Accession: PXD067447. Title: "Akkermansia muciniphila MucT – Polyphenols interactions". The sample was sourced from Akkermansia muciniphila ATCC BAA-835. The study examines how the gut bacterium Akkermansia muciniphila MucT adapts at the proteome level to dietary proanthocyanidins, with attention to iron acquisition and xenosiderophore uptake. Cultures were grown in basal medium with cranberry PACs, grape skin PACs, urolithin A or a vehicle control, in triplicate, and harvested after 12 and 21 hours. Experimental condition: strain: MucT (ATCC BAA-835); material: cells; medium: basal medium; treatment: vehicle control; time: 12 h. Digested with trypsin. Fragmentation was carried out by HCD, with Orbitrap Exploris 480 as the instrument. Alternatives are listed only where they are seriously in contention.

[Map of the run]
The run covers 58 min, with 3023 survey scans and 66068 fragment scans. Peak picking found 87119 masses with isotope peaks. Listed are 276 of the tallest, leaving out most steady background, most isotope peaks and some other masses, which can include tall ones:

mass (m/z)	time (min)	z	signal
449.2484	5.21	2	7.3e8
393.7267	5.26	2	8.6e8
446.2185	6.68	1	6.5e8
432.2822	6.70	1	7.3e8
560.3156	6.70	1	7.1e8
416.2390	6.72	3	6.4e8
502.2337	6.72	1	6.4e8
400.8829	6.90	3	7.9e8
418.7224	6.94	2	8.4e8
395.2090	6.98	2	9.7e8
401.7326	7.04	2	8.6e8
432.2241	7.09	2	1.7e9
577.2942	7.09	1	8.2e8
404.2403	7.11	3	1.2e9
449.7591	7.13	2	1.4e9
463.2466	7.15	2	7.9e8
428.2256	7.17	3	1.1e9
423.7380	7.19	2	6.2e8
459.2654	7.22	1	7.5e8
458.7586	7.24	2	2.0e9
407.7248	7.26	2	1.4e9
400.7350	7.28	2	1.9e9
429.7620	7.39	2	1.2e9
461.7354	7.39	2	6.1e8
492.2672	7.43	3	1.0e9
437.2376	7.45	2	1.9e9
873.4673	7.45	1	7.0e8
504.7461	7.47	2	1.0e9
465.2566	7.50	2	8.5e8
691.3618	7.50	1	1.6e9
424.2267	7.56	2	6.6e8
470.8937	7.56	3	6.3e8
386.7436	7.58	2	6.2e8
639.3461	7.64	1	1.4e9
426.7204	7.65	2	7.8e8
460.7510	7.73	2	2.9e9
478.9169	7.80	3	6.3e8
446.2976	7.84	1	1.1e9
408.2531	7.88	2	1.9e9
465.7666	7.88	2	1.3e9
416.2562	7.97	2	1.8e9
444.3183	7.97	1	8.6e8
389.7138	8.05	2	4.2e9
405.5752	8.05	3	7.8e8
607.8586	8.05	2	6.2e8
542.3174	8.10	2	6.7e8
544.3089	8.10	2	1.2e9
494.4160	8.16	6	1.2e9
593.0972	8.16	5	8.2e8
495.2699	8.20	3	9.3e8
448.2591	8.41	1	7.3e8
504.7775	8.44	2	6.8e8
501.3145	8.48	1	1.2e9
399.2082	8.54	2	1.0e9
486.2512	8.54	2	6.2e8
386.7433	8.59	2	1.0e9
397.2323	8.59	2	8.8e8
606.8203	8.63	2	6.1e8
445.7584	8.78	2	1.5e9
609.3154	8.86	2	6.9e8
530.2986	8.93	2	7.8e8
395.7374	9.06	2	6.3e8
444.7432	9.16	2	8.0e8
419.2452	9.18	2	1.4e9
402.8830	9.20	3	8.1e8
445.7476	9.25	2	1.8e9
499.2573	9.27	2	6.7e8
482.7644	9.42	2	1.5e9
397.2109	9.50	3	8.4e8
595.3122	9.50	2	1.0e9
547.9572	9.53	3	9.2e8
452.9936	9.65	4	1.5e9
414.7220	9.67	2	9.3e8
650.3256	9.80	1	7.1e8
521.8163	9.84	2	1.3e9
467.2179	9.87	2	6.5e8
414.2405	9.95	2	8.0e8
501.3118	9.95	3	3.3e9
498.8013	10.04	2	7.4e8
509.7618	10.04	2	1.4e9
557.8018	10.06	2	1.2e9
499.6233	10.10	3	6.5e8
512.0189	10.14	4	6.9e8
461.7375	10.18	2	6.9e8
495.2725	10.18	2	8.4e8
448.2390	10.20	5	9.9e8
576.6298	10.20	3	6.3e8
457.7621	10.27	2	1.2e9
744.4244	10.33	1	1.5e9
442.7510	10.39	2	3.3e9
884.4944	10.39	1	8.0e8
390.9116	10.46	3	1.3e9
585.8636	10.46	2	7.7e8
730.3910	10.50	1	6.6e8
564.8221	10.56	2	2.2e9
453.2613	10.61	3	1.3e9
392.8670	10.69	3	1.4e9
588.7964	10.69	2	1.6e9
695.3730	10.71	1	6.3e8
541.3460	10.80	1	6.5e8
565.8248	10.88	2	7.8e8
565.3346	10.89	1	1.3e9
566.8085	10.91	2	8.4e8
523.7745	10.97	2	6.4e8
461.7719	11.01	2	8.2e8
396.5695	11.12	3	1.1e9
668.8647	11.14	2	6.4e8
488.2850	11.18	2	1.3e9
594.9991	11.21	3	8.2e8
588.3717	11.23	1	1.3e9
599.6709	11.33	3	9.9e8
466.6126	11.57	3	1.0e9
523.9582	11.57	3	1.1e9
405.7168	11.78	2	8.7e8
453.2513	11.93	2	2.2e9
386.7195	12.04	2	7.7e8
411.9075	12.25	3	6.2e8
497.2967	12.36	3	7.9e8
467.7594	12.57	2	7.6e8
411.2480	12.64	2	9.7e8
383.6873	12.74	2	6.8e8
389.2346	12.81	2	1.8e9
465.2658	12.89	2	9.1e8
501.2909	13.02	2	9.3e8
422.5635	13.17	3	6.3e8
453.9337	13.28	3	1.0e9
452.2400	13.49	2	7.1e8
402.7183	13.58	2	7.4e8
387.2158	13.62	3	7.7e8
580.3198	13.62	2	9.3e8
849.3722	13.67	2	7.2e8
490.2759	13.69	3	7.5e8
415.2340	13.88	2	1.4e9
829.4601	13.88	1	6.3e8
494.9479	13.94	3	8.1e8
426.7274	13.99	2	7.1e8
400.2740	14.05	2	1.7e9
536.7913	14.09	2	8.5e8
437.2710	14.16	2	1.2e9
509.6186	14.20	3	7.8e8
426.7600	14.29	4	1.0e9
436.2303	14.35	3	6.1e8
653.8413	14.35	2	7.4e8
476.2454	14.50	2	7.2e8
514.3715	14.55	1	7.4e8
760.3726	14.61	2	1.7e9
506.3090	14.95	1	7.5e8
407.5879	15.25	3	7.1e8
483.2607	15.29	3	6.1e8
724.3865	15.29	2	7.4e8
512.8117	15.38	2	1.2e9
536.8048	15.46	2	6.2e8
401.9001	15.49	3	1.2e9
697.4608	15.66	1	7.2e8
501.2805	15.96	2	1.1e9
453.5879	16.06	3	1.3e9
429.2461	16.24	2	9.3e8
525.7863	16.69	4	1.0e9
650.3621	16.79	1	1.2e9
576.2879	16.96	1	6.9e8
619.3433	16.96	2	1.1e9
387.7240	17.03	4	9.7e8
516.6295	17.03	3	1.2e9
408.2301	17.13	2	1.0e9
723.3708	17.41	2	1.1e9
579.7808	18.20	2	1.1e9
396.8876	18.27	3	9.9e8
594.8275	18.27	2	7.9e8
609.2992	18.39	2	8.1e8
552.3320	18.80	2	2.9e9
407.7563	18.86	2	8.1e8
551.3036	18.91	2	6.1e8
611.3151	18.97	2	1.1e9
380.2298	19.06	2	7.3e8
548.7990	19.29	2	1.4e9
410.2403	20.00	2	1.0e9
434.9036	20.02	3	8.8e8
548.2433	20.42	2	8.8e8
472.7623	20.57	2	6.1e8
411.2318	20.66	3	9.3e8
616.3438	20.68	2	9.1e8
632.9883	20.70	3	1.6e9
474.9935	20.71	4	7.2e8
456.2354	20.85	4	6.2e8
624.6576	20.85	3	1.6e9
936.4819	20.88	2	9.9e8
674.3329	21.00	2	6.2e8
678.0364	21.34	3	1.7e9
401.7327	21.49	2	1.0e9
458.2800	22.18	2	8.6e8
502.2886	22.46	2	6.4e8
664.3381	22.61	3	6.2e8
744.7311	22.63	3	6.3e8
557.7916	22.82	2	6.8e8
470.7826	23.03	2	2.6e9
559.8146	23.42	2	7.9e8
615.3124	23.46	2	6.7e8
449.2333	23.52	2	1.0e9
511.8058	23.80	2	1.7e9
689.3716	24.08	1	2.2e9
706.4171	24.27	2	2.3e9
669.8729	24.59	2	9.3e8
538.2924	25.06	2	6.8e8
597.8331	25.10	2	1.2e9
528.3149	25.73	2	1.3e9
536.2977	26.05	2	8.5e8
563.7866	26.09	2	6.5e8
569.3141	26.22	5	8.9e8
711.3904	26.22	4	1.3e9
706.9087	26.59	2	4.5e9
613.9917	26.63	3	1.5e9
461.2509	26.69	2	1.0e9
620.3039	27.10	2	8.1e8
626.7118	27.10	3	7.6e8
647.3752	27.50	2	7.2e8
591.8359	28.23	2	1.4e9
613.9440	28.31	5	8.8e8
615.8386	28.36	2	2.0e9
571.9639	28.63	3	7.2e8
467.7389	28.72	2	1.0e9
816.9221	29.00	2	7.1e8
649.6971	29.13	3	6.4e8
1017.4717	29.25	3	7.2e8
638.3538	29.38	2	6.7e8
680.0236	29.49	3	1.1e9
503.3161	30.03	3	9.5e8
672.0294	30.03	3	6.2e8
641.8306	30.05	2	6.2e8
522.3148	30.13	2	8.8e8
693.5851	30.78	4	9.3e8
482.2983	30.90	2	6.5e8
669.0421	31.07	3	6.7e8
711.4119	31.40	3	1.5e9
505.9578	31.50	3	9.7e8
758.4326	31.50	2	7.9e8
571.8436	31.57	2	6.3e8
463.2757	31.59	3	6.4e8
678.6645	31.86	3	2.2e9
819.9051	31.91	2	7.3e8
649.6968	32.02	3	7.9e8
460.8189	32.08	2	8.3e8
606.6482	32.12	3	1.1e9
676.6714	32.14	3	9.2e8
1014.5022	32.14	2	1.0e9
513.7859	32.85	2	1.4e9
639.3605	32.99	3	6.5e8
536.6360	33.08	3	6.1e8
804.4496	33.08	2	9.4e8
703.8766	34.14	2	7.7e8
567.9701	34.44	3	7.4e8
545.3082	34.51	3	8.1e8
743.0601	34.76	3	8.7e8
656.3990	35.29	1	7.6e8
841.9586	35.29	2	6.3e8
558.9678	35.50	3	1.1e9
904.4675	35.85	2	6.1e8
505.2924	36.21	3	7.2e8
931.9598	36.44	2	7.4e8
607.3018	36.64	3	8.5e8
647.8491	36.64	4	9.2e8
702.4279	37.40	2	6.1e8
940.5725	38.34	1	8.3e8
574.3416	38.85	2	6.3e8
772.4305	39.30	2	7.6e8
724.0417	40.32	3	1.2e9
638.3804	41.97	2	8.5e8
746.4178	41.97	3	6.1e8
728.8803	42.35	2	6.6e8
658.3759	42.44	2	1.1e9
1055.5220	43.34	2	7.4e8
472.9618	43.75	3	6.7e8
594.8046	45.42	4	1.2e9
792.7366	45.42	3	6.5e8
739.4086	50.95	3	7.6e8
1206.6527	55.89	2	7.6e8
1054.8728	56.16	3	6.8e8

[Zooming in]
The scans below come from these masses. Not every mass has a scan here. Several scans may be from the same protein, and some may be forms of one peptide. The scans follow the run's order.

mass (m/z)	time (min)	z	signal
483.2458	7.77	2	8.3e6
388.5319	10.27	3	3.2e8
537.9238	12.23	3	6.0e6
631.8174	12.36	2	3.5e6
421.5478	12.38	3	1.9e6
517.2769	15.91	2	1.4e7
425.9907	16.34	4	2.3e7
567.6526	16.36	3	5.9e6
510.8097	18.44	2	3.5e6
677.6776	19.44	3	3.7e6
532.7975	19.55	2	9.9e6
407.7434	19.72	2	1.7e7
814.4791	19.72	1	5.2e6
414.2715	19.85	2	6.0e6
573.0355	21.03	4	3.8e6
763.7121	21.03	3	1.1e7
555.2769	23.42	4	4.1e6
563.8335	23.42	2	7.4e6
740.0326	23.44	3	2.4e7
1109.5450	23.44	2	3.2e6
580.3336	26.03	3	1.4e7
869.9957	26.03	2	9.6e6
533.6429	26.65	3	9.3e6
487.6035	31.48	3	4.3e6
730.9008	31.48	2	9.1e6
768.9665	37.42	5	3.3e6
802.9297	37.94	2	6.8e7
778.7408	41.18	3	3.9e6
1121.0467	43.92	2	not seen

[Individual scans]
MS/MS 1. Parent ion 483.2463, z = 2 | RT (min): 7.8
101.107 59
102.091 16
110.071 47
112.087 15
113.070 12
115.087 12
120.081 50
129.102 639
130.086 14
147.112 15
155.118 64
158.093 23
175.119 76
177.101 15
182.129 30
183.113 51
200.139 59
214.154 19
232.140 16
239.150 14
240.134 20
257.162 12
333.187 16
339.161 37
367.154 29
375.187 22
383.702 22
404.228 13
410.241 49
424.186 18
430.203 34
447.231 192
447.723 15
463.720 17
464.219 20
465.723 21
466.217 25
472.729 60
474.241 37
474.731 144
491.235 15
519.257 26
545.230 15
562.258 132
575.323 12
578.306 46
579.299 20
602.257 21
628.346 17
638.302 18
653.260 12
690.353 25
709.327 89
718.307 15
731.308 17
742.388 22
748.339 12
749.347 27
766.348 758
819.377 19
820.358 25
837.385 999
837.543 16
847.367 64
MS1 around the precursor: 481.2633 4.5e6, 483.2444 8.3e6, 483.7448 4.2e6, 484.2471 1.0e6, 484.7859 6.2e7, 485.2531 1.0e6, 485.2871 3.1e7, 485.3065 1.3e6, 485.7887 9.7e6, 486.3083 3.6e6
Fragment annotation: 101.107 a_1; 112.087 immonium R-NH3; 120.081 immonium F; 158.093 y_1-NH3; 175.119 y_1; 182.129 b_2-H2O; 183.113 b_2-NH3; 200.139 b_2; 232.140 y_2; 239.150 b_3-H2O; 240.134 b_3-NH3; 257.162 b_3; 333.187 y_3; 404.228 b_4; 430.203 y_4-NH3; 447.231 y_4; 474.241 p-H2O²⁺; 474.731 p-NH3²⁺; 519.257 b_5; 545.230 y_5-NH3; 562.258 y_5; 709.327 y_6; 748.339 y_7-H2O; 766.348 y_7; 819.377 y_8-H2O; 820.358 y_8-NH3; 837.385 y_8
Best hit: KAGFDNTGR (99%)
From: Type II toxin-antitoxin system HicA family toxin (Amuc_1362, B2UKR3)

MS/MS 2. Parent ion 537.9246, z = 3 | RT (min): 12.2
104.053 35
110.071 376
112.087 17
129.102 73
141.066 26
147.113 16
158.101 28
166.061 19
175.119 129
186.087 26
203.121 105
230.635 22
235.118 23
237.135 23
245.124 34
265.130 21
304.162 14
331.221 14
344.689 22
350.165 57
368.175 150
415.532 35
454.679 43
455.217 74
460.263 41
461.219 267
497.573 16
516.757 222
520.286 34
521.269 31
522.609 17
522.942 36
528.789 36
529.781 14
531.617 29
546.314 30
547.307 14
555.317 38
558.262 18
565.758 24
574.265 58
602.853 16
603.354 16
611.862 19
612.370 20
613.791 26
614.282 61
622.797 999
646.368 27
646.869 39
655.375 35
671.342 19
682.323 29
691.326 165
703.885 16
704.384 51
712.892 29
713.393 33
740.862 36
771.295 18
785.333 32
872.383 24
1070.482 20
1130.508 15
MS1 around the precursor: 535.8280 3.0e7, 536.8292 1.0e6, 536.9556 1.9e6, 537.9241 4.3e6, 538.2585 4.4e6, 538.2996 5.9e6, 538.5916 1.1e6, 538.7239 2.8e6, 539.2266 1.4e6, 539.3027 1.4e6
Fragment annotation: 104.053 immonium M; 110.071 immonium H; 112.087 immonium R-NH3; 175.119 y_1; 203.121 a_2; 230.635 y_3²⁺; 235.118 int(HP); 237.135 int(VH); 304.162 y_2; 344.689 y_5²⁺; 350.165 b_3-H2O; 368.175 b_3; 415.532 y_10³⁺; 460.263 y_3; 461.219 y_11³⁺; 516.757 y_8²⁺; 558.262 y_4-NH3; 565.758 y_9-NH3²⁺; 574.265 y_9²⁺; 613.791 y_10-H2O²⁺; 614.282 y_10-NH3²⁺; 622.797 y_10²⁺; 671.342 y_5-NH3; 682.323 y_11-H2O²⁺; 691.326 y_11²⁺; 740.862 y_12²⁺; 1130.508 y_9-NH3
Best hit: MVHPDSQELDRER (99%)
From: SecDF P1 head subdomain domain-containing protein (Amuc_2142, B2UPS2)

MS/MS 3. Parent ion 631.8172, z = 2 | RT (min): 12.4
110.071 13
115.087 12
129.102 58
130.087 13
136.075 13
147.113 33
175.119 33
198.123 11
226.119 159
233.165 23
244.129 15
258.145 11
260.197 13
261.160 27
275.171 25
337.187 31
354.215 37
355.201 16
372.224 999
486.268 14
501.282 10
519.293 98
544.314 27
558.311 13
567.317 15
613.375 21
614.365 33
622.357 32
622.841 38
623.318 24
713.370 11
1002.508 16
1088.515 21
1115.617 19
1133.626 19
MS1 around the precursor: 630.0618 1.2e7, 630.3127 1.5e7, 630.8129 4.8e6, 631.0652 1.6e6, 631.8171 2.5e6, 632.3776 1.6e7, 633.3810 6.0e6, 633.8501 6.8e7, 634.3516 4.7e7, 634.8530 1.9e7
Fragment annotation: 115.087 a_2; 175.119 y_1; 226.119 b_3-H2O; 244.129 b_3; 713.370 y_6-NH3; 1088.515 b_11
Best hit: AATSAMNLGRDR (60%)
From: SecDF P1 head subdomain domain-containing protein (Amuc_2142, B2UPS2), if the peptide is right

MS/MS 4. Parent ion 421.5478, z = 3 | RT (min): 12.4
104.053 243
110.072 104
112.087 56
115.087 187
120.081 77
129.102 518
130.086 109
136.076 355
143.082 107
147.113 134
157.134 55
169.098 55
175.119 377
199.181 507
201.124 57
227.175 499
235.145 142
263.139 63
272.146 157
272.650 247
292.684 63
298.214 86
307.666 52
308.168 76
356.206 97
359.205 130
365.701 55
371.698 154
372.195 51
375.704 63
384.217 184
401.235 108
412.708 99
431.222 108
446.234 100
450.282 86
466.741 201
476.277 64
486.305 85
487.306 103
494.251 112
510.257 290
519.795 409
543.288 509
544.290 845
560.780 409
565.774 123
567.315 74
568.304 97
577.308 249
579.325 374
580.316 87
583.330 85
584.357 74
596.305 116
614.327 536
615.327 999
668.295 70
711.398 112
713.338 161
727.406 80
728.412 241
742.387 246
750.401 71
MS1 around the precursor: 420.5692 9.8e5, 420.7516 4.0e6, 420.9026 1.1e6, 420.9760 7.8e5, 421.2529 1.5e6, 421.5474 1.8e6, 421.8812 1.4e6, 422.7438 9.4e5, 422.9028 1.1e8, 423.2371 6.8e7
Fragment annotation: 104.053 immonium M; 112.087 immonium R-NH3; 115.087 a_2; 143.082 b_2; 175.119 y_1; 365.701 y_6²⁺; 431.222 y_7²⁺; 466.741 y_8²⁺; 510.257 y_9²⁺; 560.780 y_10²⁺; 596.305 y_11²⁺
Best hit: AATSAMNLGRDR (99%)
From: SecDF P1 head subdomain domain-containing protein (Amuc_2142, B2UPS2)
Probably co-isolated: ILAPSPSR [z=2] - 227.175 b_2; 298.214 b_3; 359.205 y_3; 446.234 y_4; 543.288 y_5; 614.327 y_6; 727.406 y_7

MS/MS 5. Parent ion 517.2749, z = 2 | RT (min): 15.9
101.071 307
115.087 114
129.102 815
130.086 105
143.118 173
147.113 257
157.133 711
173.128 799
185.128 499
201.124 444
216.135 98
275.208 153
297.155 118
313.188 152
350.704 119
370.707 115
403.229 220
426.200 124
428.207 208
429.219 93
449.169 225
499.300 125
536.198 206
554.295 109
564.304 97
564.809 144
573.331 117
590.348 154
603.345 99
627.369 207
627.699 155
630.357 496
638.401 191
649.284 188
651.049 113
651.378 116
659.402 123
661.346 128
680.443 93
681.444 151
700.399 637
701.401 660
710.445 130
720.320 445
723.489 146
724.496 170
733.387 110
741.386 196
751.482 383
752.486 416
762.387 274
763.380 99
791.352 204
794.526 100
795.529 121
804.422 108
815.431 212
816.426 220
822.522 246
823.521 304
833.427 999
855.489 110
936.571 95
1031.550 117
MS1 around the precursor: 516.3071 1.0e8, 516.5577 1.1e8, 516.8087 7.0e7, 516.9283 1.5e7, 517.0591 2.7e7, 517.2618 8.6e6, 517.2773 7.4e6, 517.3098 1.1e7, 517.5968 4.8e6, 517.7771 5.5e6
Fragment annotation: 101.071 immonium Q; 173.128 a_2; 201.124 b_2; 661.346 y_5; 762.387 b_7; 815.431 y_7-H2O; 833.427 y_7
Best hit: TVATNFQPR (90%)
From: Lipoprotein (CXT95_08750, A0AAX0WJE4)

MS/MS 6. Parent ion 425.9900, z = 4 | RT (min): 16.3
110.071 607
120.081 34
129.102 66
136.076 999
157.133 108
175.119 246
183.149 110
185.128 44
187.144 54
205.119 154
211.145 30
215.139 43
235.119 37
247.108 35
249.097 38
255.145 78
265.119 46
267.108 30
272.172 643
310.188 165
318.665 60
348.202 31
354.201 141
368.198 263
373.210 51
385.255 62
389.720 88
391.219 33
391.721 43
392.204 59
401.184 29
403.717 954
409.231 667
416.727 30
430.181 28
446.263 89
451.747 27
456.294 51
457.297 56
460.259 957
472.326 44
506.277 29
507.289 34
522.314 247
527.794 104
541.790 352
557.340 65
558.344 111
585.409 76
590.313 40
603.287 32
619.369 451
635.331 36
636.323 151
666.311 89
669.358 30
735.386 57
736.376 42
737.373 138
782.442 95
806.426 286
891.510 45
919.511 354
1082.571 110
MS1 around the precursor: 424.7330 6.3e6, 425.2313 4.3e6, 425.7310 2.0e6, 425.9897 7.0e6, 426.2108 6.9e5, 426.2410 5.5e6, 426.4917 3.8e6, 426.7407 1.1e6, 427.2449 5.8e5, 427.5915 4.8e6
Fragment annotation: 110.071 immonium H; 136.076 immonium Y; 157.133 int(AL-CO); 175.119 y_1; 183.149 int(PI-CO); 185.128 int(AL); 205.119 y_3²⁺; 211.145 int(PI); 235.119 int(HP); 255.145 y_2-NH3; 272.172 y_2; 310.188 y_5²⁺; 318.665 b_5²⁺; 348.202 int(PIH); 368.198 b_6²⁺; 391.219 y_3-H2O; 391.721 y_6²⁺; 392.204 y_3-NH3; 403.717 b_7²⁺; 409.231 y_3; 451.747 b_8-NH3²⁺; 460.259 b_8²⁺; 522.314 y_4; 541.790 b_9²⁺; 590.313 b_10²⁺; 619.369 y_5; 636.323 b_5; 735.386 b_6; 806.426 b_7; 891.510 a_8; 919.511 b_8; 1082.571 b_9
Best hit: HVRENVALYPIHPR (99%)
From: SecDF P1 head subdomain domain-containing protein (Amuc_2142, B2UPS2)

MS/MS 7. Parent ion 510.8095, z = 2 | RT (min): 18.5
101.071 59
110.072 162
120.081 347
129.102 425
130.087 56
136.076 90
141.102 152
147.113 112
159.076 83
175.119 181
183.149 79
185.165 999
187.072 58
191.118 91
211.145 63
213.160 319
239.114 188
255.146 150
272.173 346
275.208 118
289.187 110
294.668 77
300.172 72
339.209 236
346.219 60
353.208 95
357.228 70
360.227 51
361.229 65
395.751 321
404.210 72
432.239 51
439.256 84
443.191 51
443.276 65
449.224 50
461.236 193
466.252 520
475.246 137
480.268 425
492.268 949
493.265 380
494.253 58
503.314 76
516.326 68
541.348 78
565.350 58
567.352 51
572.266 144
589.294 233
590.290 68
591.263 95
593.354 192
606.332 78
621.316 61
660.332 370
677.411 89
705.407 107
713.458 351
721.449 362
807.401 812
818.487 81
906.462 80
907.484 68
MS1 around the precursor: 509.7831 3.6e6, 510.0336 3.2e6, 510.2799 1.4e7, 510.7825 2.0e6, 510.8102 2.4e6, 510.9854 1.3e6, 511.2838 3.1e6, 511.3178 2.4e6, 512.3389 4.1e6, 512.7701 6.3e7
Fragment annotation: 110.072 immonium H; 175.119 y_1; 272.173 a_2; 300.172 b_2; 346.219 b_6-H2O²⁺; 361.229 y_6²⁺; 480.268 y_4; 541.348 b_4; 593.354 y_5; 721.449 y_6
Best hit: LWKLPAHR (95%)
From: SecDF P1 head subdomain domain-containing protein (Amuc_2142, B2UPS2)
Probably co-isolated: RGTKYVIPIIDKK [z=3] - 147.113 y_1; 275.208 y_2; 443.276 b_4; 705.407 b_6; 713.458 y_6; 818.487 b_7

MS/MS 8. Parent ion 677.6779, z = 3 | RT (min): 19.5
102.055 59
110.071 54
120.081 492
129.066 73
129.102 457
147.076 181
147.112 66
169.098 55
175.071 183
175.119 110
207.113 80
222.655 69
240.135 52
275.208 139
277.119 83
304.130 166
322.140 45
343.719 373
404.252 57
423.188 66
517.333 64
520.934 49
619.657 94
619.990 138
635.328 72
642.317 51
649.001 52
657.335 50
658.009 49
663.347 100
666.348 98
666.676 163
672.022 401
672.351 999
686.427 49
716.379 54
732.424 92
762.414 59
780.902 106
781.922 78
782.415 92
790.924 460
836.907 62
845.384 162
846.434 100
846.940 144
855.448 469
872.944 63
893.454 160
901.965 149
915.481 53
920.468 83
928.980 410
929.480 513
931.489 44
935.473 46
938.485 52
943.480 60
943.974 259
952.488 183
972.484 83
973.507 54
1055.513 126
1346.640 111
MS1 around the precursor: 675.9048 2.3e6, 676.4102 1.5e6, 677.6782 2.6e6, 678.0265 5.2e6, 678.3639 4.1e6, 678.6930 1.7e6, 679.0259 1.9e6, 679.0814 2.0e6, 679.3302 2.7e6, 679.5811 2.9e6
Fragment annotation: 102.055 immonium E; 120.081 immonium F; 129.102 y_1-H2O; 147.076 a_2; 147.112 y_1; 175.071 b_2; 275.208 y_2; 304.130 b_3-H2O; 322.140 b_3; 404.252 y_3; 517.333 y_4; 619.657 y_16³⁺; 619.990 y_16³⁺+i; 732.424 y_6; 762.414 y_13²⁺; 781.922 y_14-H2O²⁺; 782.415 y_14-NH3²⁺; 790.924 y_14²⁺; 846.434 y_15-H2O²⁺; 846.940 y_15-NH3²⁺; 855.448 y_15²⁺; 920.468 y_16-NH3²⁺; 928.980 y_16²⁺; 929.480 y_16²⁺+i; 972.484 y_17²⁺
Best hit: SSFEGLRYSGNTSQIEKK (99%)
From: Lipoprotein (CXT95_08750, A0AAX0WJE4)

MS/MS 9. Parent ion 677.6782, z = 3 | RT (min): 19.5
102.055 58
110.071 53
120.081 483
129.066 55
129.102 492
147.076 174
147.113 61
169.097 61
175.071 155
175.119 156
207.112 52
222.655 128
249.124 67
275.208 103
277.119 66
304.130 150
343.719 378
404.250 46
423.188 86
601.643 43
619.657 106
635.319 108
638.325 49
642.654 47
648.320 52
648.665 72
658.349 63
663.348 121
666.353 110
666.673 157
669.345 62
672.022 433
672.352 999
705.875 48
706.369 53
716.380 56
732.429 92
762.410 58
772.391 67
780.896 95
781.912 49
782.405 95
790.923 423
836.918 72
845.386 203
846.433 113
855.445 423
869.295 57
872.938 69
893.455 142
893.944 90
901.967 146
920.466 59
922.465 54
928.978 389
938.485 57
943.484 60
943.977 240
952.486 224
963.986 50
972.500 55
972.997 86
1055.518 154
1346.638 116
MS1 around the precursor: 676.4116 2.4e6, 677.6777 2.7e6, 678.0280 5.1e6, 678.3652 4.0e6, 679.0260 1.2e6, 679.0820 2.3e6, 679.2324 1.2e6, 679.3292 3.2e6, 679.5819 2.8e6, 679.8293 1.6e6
The same precursor as scan 8 and at about the same time. The peaks in common include that scan's y_3, y_6, y_13²⁺, y_14²⁺, y_15²⁺, y_16²⁺, y_16³⁺ and y_17²⁺.
Fragment annotation: 102.055 immonium E; 120.081 immonium F; 129.102 y_1-H2O; 147.076 a_2; 147.113 y_1; 175.071 b_2; 275.208 y_2; 304.130 b_3-H2O; 404.250 y_3; 619.657 y_16³⁺; 648.665 y_17³⁺; 705.875 y_12²⁺; 732.429 y_6; 762.410 y_13²⁺; 781.912 y_14-H2O²⁺; 782.405 y_14-NH3²⁺; 790.923 y_14²⁺; 846.433 y_15-H2O²⁺; 855.445 y_15²⁺; 920.466 y_16-NH3²⁺; 928.978 y_16²⁺; 963.986 y_17-NH3²⁺; 972.500 y_17²⁺; 972.997 y_17²⁺+i
Best hit: SSFEGLRYSGNTSQIEKK (99%)
From: Lipoprotein (CXT95_08750, A0AAX0WJE4)

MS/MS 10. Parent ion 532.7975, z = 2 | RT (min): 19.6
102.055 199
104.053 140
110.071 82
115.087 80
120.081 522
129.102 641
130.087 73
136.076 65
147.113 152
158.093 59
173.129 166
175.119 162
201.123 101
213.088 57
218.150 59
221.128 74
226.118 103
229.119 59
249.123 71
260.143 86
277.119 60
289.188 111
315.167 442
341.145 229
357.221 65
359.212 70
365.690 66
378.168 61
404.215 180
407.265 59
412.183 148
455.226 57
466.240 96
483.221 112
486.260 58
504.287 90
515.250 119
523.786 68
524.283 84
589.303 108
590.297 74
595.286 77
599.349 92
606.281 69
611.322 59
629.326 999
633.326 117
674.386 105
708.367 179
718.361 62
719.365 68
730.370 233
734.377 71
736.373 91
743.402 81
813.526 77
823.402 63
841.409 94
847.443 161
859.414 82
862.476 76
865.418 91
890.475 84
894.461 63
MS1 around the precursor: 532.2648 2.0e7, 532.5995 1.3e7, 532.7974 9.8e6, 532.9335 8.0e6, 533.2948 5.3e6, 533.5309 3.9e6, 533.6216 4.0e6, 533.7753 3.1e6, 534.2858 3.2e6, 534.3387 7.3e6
Fragment annotation: 102.055 immonium E; 120.081 immonium F; 158.093 y_1-NH3; 173.129 a_2; 175.119 y_1; 201.123 b_2; 357.221 b_3; 466.240 y_4; 523.786 p-H2O²⁺; 524.283 p-NH3²⁺; 595.286 y_5; 599.349 b_5; 708.367 y_6; 743.402 b_7; 847.443 y_7-NH3; 862.476 a_8; 890.475 b_8
Best hit: SIRLESGFR (99%)
From: SecDF P1 head subdomain domain-containing protein (Amuc_2142, B2UPS2)
Probably co-isolated: MKVETFETPQDAAK [z=3] - 147.113 y_1; 218.150 y_2; 260.143 b_2; 289.188 y_3; 359.212 b_3; 404.215 y_4; 589.303 b_5; 629.326 y_6; 730.370 y_7; 736.373 b_6; 859.414 y_8

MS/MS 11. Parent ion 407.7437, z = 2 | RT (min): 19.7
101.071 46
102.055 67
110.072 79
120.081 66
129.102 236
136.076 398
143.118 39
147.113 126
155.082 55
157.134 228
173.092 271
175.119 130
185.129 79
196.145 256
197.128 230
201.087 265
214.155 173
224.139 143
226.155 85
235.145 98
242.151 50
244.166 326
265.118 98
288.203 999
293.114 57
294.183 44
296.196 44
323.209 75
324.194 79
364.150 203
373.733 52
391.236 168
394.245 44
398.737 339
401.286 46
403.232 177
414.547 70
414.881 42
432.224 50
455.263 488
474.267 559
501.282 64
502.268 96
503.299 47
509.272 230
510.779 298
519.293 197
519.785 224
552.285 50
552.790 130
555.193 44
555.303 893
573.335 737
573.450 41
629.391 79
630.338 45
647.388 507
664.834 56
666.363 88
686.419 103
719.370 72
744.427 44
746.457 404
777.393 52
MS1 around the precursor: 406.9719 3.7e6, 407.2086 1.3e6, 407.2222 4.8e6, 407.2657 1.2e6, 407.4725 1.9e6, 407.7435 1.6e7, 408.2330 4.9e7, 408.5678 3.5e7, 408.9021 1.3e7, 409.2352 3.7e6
Fragment annotation: 101.071 a_1; 175.119 y_1; 214.155 a_2; 224.139 b_2-H2O; 242.151 b_2; 288.203 y_2; 323.209 b_3-H2O; 324.194 b_3-NH3; 394.245 b_4-H2O; 398.737 p-H2O²⁺; 403.232 y_3; 474.267 y_4; 509.272 b_5-H2O; 573.335 y_5; 686.419 y_6
Best hit: QLVADLR (99%)
From: Type II toxin-antitoxin system HicA family toxin (Amuc_1362, B2UKR3)
Probably co-isolated: IAEYVKQFPK [z=3] - 147.113 y_1; 185.129 b_2; 244.166 y_2; 391.236 y_3; 519.293 y_4; 647.388 y_5; 746.457 y_6

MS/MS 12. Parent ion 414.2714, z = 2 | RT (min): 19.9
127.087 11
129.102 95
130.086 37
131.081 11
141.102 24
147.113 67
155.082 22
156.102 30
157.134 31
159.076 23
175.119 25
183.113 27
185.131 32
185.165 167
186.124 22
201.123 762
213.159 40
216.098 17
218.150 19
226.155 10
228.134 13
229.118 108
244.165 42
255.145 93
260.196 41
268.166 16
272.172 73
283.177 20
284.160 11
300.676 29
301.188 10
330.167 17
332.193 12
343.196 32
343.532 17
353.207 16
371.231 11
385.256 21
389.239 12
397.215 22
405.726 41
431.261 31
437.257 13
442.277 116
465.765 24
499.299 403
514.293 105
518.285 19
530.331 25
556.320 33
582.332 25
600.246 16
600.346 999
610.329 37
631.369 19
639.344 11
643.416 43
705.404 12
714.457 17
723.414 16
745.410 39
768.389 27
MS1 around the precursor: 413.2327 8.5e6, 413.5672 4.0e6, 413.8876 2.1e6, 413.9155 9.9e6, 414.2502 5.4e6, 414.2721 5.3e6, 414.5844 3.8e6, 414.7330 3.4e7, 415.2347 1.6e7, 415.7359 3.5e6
Fragment annotation: 129.102 y_1-H2O; 130.086 y_1-NH3; 147.113 y_1; 157.134 a_2; 185.131 b_2; 186.124 y_2-H2O; 332.193 y_3; 431.261 y_4; 530.331 y_5; 643.416 y_6; 714.457 y_7
Best hit: LALVVQGK (90%)
From: SecDF P1 head subdomain domain-containing protein (Amuc_2142, B2UPS2)
Probably co-isolated: DITGGLPR [z=2] - 175.119 y_1; 229.118 b_2; 272.172 y_2; 330.167 b_3; 385.256 y_3; 442.277 y_4; 499.299 y_5; 600.346 y_6

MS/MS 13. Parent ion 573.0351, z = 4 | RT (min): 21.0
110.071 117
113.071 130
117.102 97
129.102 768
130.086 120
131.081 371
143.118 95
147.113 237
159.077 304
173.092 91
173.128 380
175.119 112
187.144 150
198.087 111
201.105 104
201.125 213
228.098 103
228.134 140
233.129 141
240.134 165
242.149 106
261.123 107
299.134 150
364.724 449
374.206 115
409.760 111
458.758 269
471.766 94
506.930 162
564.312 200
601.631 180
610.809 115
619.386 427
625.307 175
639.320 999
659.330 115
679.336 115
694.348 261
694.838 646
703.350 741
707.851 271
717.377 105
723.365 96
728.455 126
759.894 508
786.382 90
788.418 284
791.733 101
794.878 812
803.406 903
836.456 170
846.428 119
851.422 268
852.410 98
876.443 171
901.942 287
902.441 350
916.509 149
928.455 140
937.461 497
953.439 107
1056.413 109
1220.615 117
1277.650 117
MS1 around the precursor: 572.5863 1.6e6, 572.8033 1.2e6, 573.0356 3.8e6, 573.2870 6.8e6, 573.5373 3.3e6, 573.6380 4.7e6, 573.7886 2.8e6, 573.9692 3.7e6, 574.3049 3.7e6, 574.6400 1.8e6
Fragment annotation: 110.071 immonium H; 129.102 y_1-H2O; 130.086 y_1-NH3; 131.081 a_2; 147.113 y_1; 159.077 b_2; 198.087 b_3-H2O; 299.134 b_4-H2O; 374.206 int(PYL); 409.760 y_7²⁺; 458.758 y_8-NH3²⁺; 601.631 y_16³⁺; 610.809 y_11²⁺; 619.386 y_5; 625.307 y_17³⁺; 679.336 y_12²⁺; 707.851 y_13²⁺; 794.878 y_14²⁺; 851.422 y_15²⁺; 901.942 y_16²⁺; 902.441 y_16²⁺+i; 916.509 y_8-NH3; 928.455 y_17-H2O²⁺; 937.461 y_17²⁺; 1220.615 y_11
Best hit: ASGTVATIC(pam)GHDGDDAKPYLVK (90%)
From: Type II toxin-antitoxin system HicA family toxin (Amuc_1362, B2UKR3)

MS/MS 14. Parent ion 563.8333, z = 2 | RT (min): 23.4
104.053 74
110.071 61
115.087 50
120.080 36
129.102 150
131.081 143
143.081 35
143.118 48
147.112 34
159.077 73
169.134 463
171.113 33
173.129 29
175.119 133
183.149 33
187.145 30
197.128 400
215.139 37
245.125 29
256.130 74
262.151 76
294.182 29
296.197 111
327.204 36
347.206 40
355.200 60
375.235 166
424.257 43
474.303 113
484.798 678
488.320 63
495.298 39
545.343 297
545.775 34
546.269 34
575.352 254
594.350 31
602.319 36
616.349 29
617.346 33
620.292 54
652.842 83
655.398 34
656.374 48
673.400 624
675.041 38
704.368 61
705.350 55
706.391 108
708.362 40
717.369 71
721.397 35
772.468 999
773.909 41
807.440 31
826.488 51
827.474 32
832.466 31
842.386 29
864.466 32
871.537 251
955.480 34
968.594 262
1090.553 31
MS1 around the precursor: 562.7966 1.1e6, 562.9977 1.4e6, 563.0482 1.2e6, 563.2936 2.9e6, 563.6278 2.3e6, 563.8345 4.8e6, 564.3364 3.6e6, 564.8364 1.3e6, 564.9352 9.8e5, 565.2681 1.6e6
Fragment annotation: 131.081 a_2; 143.118 int(AV-CO); 159.077 b_2; 169.134 int(PV-CO); 171.113 int(AV); 175.119 y_1; 197.128 int(PV); 245.125 y_2-NH3; 256.130 b_3; 262.151 y_2; 296.197 int(PVV); 327.204 a_4; 355.200 b_4; 375.235 y_3; 424.257 int(PVVQ); 474.303 y_4; 484.798 y_9²⁺; 545.343 y_5; 656.374 y_6-NH3; 673.400 y_6; 772.468 y_7; 871.537 y_8; 968.594 y_9
Best hit: SAPVVQAVISR (99%)
From: SecDF P1 head subdomain domain-containing protein (Amuc_2142, B2UPS2)
Probably co-isolated: KLHEGGVCGTMSLISR [z=3] - 488.320 y_4; 575.352 y_5; 706.391 y_6; 721.397 b_7; 807.440 y_7; 864.466 y_8

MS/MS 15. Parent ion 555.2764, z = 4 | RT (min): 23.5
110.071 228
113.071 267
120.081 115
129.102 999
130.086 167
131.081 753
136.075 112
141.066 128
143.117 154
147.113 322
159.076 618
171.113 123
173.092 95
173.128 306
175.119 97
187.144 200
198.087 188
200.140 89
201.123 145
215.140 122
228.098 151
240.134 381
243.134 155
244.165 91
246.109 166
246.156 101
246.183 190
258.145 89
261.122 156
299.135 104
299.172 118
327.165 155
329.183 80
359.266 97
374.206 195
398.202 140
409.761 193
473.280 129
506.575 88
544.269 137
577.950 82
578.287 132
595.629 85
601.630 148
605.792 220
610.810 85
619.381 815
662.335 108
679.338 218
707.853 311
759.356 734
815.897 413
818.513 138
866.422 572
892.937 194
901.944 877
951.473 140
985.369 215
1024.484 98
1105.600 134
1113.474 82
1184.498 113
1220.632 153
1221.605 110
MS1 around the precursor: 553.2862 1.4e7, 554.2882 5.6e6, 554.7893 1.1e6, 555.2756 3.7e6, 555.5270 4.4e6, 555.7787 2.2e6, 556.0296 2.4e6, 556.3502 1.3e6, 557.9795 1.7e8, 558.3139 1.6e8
Relative to scan 13, the neutral mass is about 71.03 Da lighter. Recurring here: scan 13's b_2, y_1, y_5, y_7²⁺, y_11²⁺, y_12²⁺ and y_13²⁺. Moved by the same mass, divided by the ion's charge: that scan's y_14²⁺ to 759.356, y_15²⁺ to 815.897, y_16²⁺ to 866.422, y_16³⁺ to 577.950, y_17²⁺ to 901.944.
Fragment annotation: 110.071 immonium H; 129.102 y_1-H2O; 130.086 y_1-NH3; 131.081 a_2; 136.075 immonium Y; 141.066 b_2-H2O; 143.117 int(VA-CO); 147.113 y_1; 159.076 b_2; 171.113 int(VA); 173.092 int(AT); 173.128 int(TV-CO); 187.144 int(TI-CO); 198.087 b_3-H2O; 200.140 int(AK); 201.123 int(TV); 215.140 int(TI); 228.098 int(SGT-H2O); 240.134 int(GTV-H2O); 246.109 int(SGT); 246.183 y_2; 258.145 int(GTV); 261.122 int(PY); 299.135 b_4-H2O; 329.183 int(GTVA); 359.266 y_3; 374.206 int(PYL); 398.202 b_5-H2O; 409.761 y_7²⁺; 473.280 int(PYLV); 506.575 y_14³⁺; 544.269 y_15³⁺; 577.950 y_16³⁺; 578.287 y_16³⁺+i; 601.630 y_17³⁺; 610.810 y_11²⁺; 619.381 y_5; 679.338 y_12²⁺; 707.853 y_13²⁺; 759.356 y_14²⁺; 815.897 y_15²⁺; 818.513 y_7; 866.422 y_16²⁺; 892.937 y_17-H2O²⁺; 901.944 y_17²⁺; 951.473 y_18²⁺; 1105.600 y_10
Best hit: ASGTVATICGHDGDDAKPYLVK (99%)
From: Type II toxin-antitoxin system HicA family toxin (Amuc_1362, B2UKR3)

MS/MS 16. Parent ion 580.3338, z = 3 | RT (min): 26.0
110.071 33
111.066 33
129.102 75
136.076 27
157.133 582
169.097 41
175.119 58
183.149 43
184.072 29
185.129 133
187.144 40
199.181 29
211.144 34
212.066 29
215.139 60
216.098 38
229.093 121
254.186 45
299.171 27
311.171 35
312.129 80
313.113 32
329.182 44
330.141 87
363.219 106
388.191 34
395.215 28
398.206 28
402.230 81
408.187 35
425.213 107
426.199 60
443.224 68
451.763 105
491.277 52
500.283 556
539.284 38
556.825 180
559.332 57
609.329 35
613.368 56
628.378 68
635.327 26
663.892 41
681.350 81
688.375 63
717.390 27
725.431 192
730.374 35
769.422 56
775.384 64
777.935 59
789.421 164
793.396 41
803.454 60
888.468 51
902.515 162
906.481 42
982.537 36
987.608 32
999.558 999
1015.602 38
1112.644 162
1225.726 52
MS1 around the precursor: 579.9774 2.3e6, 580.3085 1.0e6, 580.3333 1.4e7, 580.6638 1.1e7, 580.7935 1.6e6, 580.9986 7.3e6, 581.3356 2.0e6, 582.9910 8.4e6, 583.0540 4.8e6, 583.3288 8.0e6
Fragment annotation: 157.133 a_2; 175.119 y_1; 183.149 int(LP-CO); 185.129 b_2; 187.144 int(TL-CO); 211.144 int(LP); 215.139 int(TL); 216.098 int(NT); 229.093 int(NN); 299.171 b_3; 311.171 int(NTL-H2O); 312.129 int(NNT-H2O); 329.182 int(NTL); 330.141 int(NNT); 395.215 y_6²⁺; 443.224 int(INNT); 491.277 y_8-H2O²⁺; 500.283 y_8²⁺; 556.825 y_9²⁺; 559.332 y_4; 613.368 y_10²⁺; 663.892 y_11²⁺; 688.375 y_5; 769.422 y_13-NH3²⁺; 777.935 y_13²⁺; 789.421 y_6; 902.515 y_7; 982.537 y_8-NH3; 999.558 y_8; 1112.644 y_9; 1225.726 y_10
Best hit: AINNTLLPLTEQQKR (99%)
From: SecDF P1 head subdomain domain-containing protein (Amuc_2142, B2UPS2)

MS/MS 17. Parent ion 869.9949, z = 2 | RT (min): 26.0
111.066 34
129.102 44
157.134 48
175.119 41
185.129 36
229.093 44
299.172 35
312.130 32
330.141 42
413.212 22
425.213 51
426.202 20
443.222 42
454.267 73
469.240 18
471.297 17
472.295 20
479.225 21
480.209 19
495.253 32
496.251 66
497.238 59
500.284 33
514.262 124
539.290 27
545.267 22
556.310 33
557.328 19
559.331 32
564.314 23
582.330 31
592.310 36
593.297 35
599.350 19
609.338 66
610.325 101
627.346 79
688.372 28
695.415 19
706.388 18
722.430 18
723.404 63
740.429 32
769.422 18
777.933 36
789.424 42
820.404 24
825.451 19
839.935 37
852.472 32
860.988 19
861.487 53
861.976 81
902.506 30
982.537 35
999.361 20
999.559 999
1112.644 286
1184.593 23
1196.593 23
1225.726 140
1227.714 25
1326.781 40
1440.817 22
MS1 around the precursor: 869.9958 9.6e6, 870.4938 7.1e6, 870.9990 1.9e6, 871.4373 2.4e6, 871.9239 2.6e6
Same neutral mass as scan 16, at another charge and at about the same time. Shared peaks include scan 16's y_5, y_6, y_7, y_8, y_8²⁺, y_9, y_10 and y_13²⁺.
Fragment annotation: 157.134 a_2; 175.119 y_1; 185.129 b_2; 229.093 int(NN); 299.172 b_3; 312.130 int(NNT-H2O); 330.141 int(NNT); 413.212 b_4; 443.222 int(INNT); 496.251 b_5-H2O; 497.238 b_5-NH3; 500.284 y_8²⁺; 514.262 b_5; 559.331 y_4; 599.350 a_6; 609.338 b_6-H2O; 610.325 b_6-NH3; 627.346 b_6; 688.372 y_5; 723.404 b_7-NH3; 740.429 b_7; 769.422 y_13-NH3²⁺; 777.933 y_13²⁺; 789.424 y_6; 860.988 p-H2O²⁺; 861.487 p-NH3²⁺; 902.506 y_7; 982.537 y_8-NH3; 999.559 y_8; 1112.644 y_9; 1225.726 y_10; 1326.781 y_11; 1440.817 y_12
Best hit: AINNTLLPLTEQQKR (99%)
From: SecDF P1 head subdomain domain-containing protein (Amuc_2142, B2UPS2)

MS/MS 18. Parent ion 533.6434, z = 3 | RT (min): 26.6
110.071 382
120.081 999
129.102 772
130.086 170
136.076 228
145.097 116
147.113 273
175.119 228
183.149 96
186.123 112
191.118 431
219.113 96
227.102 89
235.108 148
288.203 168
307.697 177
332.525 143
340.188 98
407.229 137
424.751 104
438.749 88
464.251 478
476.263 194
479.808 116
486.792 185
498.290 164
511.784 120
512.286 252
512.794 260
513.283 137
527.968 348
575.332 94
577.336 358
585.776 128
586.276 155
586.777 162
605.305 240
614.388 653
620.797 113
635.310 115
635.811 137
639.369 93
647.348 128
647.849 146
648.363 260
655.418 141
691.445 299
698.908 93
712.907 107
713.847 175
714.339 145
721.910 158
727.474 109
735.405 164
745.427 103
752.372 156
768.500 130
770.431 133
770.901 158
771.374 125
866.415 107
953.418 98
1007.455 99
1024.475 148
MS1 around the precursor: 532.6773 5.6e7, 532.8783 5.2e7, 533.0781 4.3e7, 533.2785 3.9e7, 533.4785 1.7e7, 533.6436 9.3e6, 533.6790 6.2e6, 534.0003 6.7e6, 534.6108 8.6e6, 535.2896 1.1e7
Fragment annotation: 120.081 immonium F; 175.119 y_1; 476.263 y_4; 486.792 y_9²⁺; 512.794 b_9²⁺; 527.968 p-NH3³⁺; 575.332 y_5; 639.369 b_12²⁺; 712.907 b_13²⁺; 721.910 y_13²⁺
Best hit: RLVEEGALRVPGFR (90%)
From: SecDF P1 head subdomain domain-containing protein (Amuc_2142, B2UPS2)
Probably co-isolated: GYRVEFNSAIGPYK [z=3] - 147.113 y_1; 407.229 y_3; 464.251 y_4; 577.336 y_5; 605.305 b_5; 735.405 y_7; 752.372 b_6; 866.415 b_7

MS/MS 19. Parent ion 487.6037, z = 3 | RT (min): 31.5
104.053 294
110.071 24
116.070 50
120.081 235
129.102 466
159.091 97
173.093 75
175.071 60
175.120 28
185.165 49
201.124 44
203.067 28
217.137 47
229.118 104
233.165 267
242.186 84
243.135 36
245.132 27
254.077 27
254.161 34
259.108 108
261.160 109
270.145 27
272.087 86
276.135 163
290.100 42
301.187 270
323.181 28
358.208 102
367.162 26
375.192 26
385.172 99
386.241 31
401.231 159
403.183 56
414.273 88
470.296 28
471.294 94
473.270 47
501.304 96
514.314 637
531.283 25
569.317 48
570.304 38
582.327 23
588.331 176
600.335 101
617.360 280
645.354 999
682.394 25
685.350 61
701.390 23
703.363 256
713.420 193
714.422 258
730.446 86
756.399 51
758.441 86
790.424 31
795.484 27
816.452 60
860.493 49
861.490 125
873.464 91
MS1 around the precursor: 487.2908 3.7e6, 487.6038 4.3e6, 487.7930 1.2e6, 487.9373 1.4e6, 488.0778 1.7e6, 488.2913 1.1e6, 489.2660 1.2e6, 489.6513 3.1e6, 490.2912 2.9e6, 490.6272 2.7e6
Fragment annotation: 104.053 immonium M; 116.070 y_1; 120.081 immonium F; 173.093 y_2; 175.071 int(SS); 201.124 int(SL); 203.067 int(DS); 217.137 int(LM-CO); 229.118 int(ID); 233.165 int(FL-CO); 242.186 int(LK); 245.132 int(LM); 254.161 b_2; 261.160 int(FL); 272.087 int(DSS-H2O); 290.100 int(DSS); 301.187 y_3; 323.181 b_5²⁺; 386.241 int(SLKG); 401.231 b_3; 403.183 int(IDSS); 414.273 y_4; 501.304 y_5; 514.314 b_4; 588.331 y_6; 617.360 a_5; 645.354 b_5; 685.350 y_7-H2O; 703.363 y_7; 730.446 a_6; 758.441 b_6; 816.452 y_8; 873.464 b_7
Best hit: RPFLMIDSSLKGP (99%)
From: SecDF P1 head subdomain domain-containing protein (Amuc_2142, B2UPS2)

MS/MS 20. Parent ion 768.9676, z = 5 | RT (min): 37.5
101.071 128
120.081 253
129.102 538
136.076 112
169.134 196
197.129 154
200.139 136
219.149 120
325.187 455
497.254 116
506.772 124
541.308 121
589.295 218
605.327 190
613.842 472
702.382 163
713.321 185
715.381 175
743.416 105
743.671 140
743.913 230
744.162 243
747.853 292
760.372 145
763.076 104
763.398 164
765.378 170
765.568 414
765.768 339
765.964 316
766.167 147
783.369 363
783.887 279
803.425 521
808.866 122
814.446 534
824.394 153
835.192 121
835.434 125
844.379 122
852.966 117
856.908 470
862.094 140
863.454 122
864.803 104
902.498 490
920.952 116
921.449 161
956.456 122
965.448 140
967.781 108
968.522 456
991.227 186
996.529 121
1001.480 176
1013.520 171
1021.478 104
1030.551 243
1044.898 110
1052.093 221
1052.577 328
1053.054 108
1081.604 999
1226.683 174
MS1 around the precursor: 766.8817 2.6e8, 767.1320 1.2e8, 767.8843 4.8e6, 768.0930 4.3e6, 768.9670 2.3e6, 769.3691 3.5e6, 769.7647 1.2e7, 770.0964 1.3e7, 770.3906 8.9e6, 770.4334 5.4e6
Fragment annotation: 101.071 a_1; 120.081 immonium F; 497.254 b_4; 713.321 b_6; 747.853 y_14²⁺; 765.378 p-H2O⁵⁺; 765.568 p-NH3⁵⁺; 765.768 p-NH3⁵⁺+i; 765.964 p-NH3⁵⁺+2i; 766.167 p-NH3⁵⁺+3i; 783.369 y_15²⁺; 808.866 b_14²⁺; 824.394 y_23³⁺; 844.379 b_15²⁺; 856.908 y_16²⁺; 862.094 y_24³⁺; 920.952 y_17²⁺; 921.449 y_17²⁺+i; 956.456 y_18²⁺; 965.448 b_17²⁺
Best hit: QRPDSEKTDAELMDALEAKFAGGFGQQTDKEGNTR (90%)
From: Lipoprotein (CXT95_08750, A0AAX0WJE4)
Probably co-isolated: VPASQIFAPGLPVQVTIKDQQA [z=3] - 197.129 b_2; 589.295 y_5; 702.382 y_6; 803.425 y_7; 814.446 b_8; 902.498 y_8; 968.522 b_10; 1030.551 y_9; 1081.604 b_11; 1226.683 y_11

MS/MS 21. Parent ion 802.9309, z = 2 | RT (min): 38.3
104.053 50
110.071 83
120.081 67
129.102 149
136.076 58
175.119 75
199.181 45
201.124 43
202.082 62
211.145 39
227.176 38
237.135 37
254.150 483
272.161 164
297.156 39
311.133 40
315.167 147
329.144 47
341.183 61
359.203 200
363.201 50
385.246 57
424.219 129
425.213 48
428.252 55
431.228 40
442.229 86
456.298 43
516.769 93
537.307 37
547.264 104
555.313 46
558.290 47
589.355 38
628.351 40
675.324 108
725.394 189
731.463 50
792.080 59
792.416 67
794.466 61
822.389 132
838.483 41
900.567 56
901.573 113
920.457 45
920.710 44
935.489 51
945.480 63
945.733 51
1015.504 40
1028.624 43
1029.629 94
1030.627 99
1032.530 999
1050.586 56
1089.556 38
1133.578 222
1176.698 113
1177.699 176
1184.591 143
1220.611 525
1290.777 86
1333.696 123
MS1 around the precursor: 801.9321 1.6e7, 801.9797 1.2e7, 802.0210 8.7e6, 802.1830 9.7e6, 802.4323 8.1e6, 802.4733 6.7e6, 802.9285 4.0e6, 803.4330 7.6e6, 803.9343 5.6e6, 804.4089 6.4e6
Fragment annotation: 104.053 immonium M; 120.081 immonium F; 175.119 y_1; 199.181 int(IL-CO); 201.124 int(LS); 211.145 int(PL); 227.176 int(IL); 254.150 b_3-H2O; 272.161 b_3; 359.203 y_3; 385.246 b_4; 516.769 y_9²⁺; 547.264 y_5; 555.313 b_6-H2O; 558.290 y_10-H2O²⁺; 675.324 y_6; 822.389 y_7; 1015.504 y_9-NH3; 1032.530 y_9; 1133.578 y_10; 1220.611 y_11; 1333.696 y_12
Best hit: GTILSTPLFQGMPSR (99%)
From: SecDF P1 head subdomain domain-containing protein (Amuc_2142, B2UPS2)

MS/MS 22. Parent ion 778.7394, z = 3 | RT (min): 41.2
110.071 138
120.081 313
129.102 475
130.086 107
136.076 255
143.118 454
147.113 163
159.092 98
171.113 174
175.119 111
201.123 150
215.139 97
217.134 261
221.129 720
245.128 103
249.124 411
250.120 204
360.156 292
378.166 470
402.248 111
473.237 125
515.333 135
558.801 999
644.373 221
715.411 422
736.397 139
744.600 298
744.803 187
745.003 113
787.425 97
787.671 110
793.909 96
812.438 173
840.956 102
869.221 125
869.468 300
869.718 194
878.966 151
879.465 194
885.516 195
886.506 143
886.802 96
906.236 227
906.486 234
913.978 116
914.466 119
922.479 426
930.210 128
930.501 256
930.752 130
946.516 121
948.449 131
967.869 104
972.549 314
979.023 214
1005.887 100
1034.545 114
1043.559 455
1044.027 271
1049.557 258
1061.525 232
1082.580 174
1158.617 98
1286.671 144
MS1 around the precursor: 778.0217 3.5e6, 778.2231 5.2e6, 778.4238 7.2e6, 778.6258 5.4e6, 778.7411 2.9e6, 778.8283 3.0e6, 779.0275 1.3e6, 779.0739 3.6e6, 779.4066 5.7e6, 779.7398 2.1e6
Fragment annotation: 120.081 immonium F; 143.118 int(GL-CO); 171.113 int(GL); 175.119 y_1; 201.123 int(IS); 221.129 a_2; 249.124 b_2; 360.156 b_3-H2O; 378.166 b_3; 402.248 y_3; 473.237 b_4-H2O; 515.333 y_4; 644.373 y_5; 715.411 y_6; 736.397 y_14²⁺; 793.909 y_15²⁺; 878.966 y_17²⁺; 879.465 y_17²⁺+i; 885.516 y_8; 922.479 y_18²⁺; 972.549 y_9; 979.023 y_19²⁺; 1034.545 y_20-H2O²⁺; 1286.671 y_12
Best hit: TFEISGLDGKNEASGLAELLNR (99%)
From: SecDF P1 head subdomain domain-containing protein (Amuc_2142, B2UPS2)

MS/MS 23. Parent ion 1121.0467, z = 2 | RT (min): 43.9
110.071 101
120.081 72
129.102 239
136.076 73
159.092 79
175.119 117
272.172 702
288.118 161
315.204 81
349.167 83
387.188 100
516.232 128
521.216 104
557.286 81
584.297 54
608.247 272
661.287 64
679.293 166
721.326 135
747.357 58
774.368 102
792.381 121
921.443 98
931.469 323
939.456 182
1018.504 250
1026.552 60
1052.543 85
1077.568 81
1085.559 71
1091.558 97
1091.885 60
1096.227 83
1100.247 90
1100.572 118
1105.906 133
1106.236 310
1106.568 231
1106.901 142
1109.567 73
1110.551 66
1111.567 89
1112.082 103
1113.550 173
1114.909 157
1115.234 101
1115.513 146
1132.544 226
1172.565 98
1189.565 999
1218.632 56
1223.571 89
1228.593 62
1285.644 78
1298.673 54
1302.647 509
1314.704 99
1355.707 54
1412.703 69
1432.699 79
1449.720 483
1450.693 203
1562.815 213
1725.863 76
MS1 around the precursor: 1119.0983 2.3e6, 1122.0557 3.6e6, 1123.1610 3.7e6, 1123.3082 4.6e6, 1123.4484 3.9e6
Fragment annotation: 120.081 immonium F; 136.076 immonium Y; 175.119 y_1; 288.118 b_3; 349.167 y_3; 387.188 b_4; 516.232 b_5; 521.216 y_5; 608.247 y_6; 661.287 b_6-H2O; 679.293 b_6; 721.326 y_7; 774.368 b_7-H2O; 792.381 b_7; 921.443 b_8-H2O; 931.469 y_9; 939.456 b_8; 1018.504 y_10; 1052.543 b_9; 1091.558 b_10-H2O; 1109.567 b_10; 1115.513 y_11-NH3; 1132.544 y_11; 1189.565 y_12; 1285.644 y_13-NH3; 1302.647 y_13; 1432.699 y_14-NH3; 1449.720 y_14; 1562.815 y_15; 1725.863 y_16
Best hit: TGEVEYLFLGNSPIISGDCAR (99%)
From: SecDF P1 head subdomain domain-containing protein (Amuc_2142, B2UPS2)

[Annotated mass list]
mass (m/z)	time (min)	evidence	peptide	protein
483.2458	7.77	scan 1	KAGFDNTGR	Type II toxin-antitoxin system HicA family toxin (B2UKR3)
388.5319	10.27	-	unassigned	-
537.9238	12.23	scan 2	MVHPDSQELDRER	SecDF P1 head subdomain domain-containing protein (B2UPS2)
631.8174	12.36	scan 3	AATSAMNLGRDR (uncertain)	SecDF P1 head subdomain domain-containing protein (B2UPS2), if the peptide is right
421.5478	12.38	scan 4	AATSAMNLGRDR	SecDF P1 head subdomain domain-containing protein (B2UPS2)
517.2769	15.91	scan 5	TVATNFQPR	Lipoprotein (A0AAX0WJE4)
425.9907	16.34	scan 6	HVRENVALYPIHPR	SecDF P1 head subdomain domain-containing protein (B2UPS2)
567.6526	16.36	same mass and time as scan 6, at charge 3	HVRENVALYPIHPR	SecDF P1 head subdomain domain-containing protein (B2UPS2)
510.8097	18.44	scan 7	LWKLPAHR	SecDF P1 head subdomain domain-containing protein (B2UPS2)
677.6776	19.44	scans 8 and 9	SSFEGLRYSGNTSQIEKK	Lipoprotein (A0AAX0WJE4)
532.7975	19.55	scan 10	SIRLESGFR	SecDF P1 head subdomain domain-containing protein (B2UPS2)
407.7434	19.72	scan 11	QLVADLR	Type II toxin-antitoxin system HicA family toxin (B2UKR3)
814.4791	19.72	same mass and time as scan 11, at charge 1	QLVADLR	Type II toxin-antitoxin system HicA family toxin (B2UKR3)
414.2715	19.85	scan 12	LALVVQGK	SecDF P1 head subdomain domain-containing protein (B2UPS2)
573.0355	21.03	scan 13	ASGTVATIC(pam)GHDGDDAKPYLVK	Type II toxin-antitoxin system HicA family toxin (B2UKR3)
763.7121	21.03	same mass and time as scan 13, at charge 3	ASGTVATIC(pam)GHDGDDAKPYLVK	Type II toxin-antitoxin system HicA family toxin (B2UKR3)
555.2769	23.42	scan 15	ASGTVATICGHDGDDAKPYLVK	Type II toxin-antitoxin system HicA family toxin (B2UKR3)
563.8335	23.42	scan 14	SAPVVQAVISR	SecDF P1 head subdomain domain-containing protein (B2UPS2)
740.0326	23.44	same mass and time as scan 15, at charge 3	ASGTVATICGHDGDDAKPYLVK	Type II toxin-antitoxin system HicA family toxin (B2UKR3)
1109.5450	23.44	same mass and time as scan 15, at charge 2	ASGTVATICGHDGDDAKPYLVK	Type II toxin-antitoxin system HicA family toxin (B2UKR3)
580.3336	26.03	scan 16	AINNTLLPLTEQQKR	SecDF P1 head subdomain domain-containing protein (B2UPS2)
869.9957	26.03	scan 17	AINNTLLPLTEQQKR	SecDF P1 head subdomain domain-containing protein (B2UPS2)
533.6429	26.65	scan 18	RLVEEGALRVPGFR	SecDF P1 head subdomain domain-containing protein (B2UPS2)
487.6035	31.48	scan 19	RPFLMIDSSLKGP	SecDF P1 head subdomain domain-containing protein (B2UPS2)
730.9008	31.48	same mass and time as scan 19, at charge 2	RPFLMIDSSLKGP	SecDF P1 head subdomain domain-containing protein (B2UPS2)
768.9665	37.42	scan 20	QRPDSEKTDAELMDALEAKFAGGFGQQTDKEGNTR	Lipoprotein (A0AAX0WJE4)
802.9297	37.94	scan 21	GTILSTPLFQGMPSR	SecDF P1 head subdomain domain-containing protein (B2UPS2)
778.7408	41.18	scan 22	TFEISGLDGKNEASGLAELLNR	SecDF P1 head subdomain domain-containing protein (B2UPS2)
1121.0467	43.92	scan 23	TGEVEYLFLGNSPIISGDCAR	SecDF P1 head subdomain domain-containing protein (B2UPS2)

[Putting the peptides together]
- Scans 1, 11, 13 and 15: 3 peptides of Type II toxin-antitoxin system HicA family toxin (Amuc_1362, B2UKR3). These scans cover residues 7-22 and 34-55 of its 69 residues.
- Scans 2, 4, 6, 7, 10, 12, 14, 16, 17, 18, 19, 21, 22 and 23: 13 peptides of SecDF P1 head subdomain domain-containing protein (Amuc_2142, B2UPS2). These scans cover residues 1-13, 79-98, 101-133, 159-180, 184-204, 248-262, 281-309, 326-334 and 482-494 of its 494 residues. Scan 3 may belong here too.
- Scans 5, 8, 9 and 20: 3 peptides of Lipoprotein (CXT95_08750, A0AAX0WJE4). These scans cover residues 23-66 and 73-90 of its 210 residues.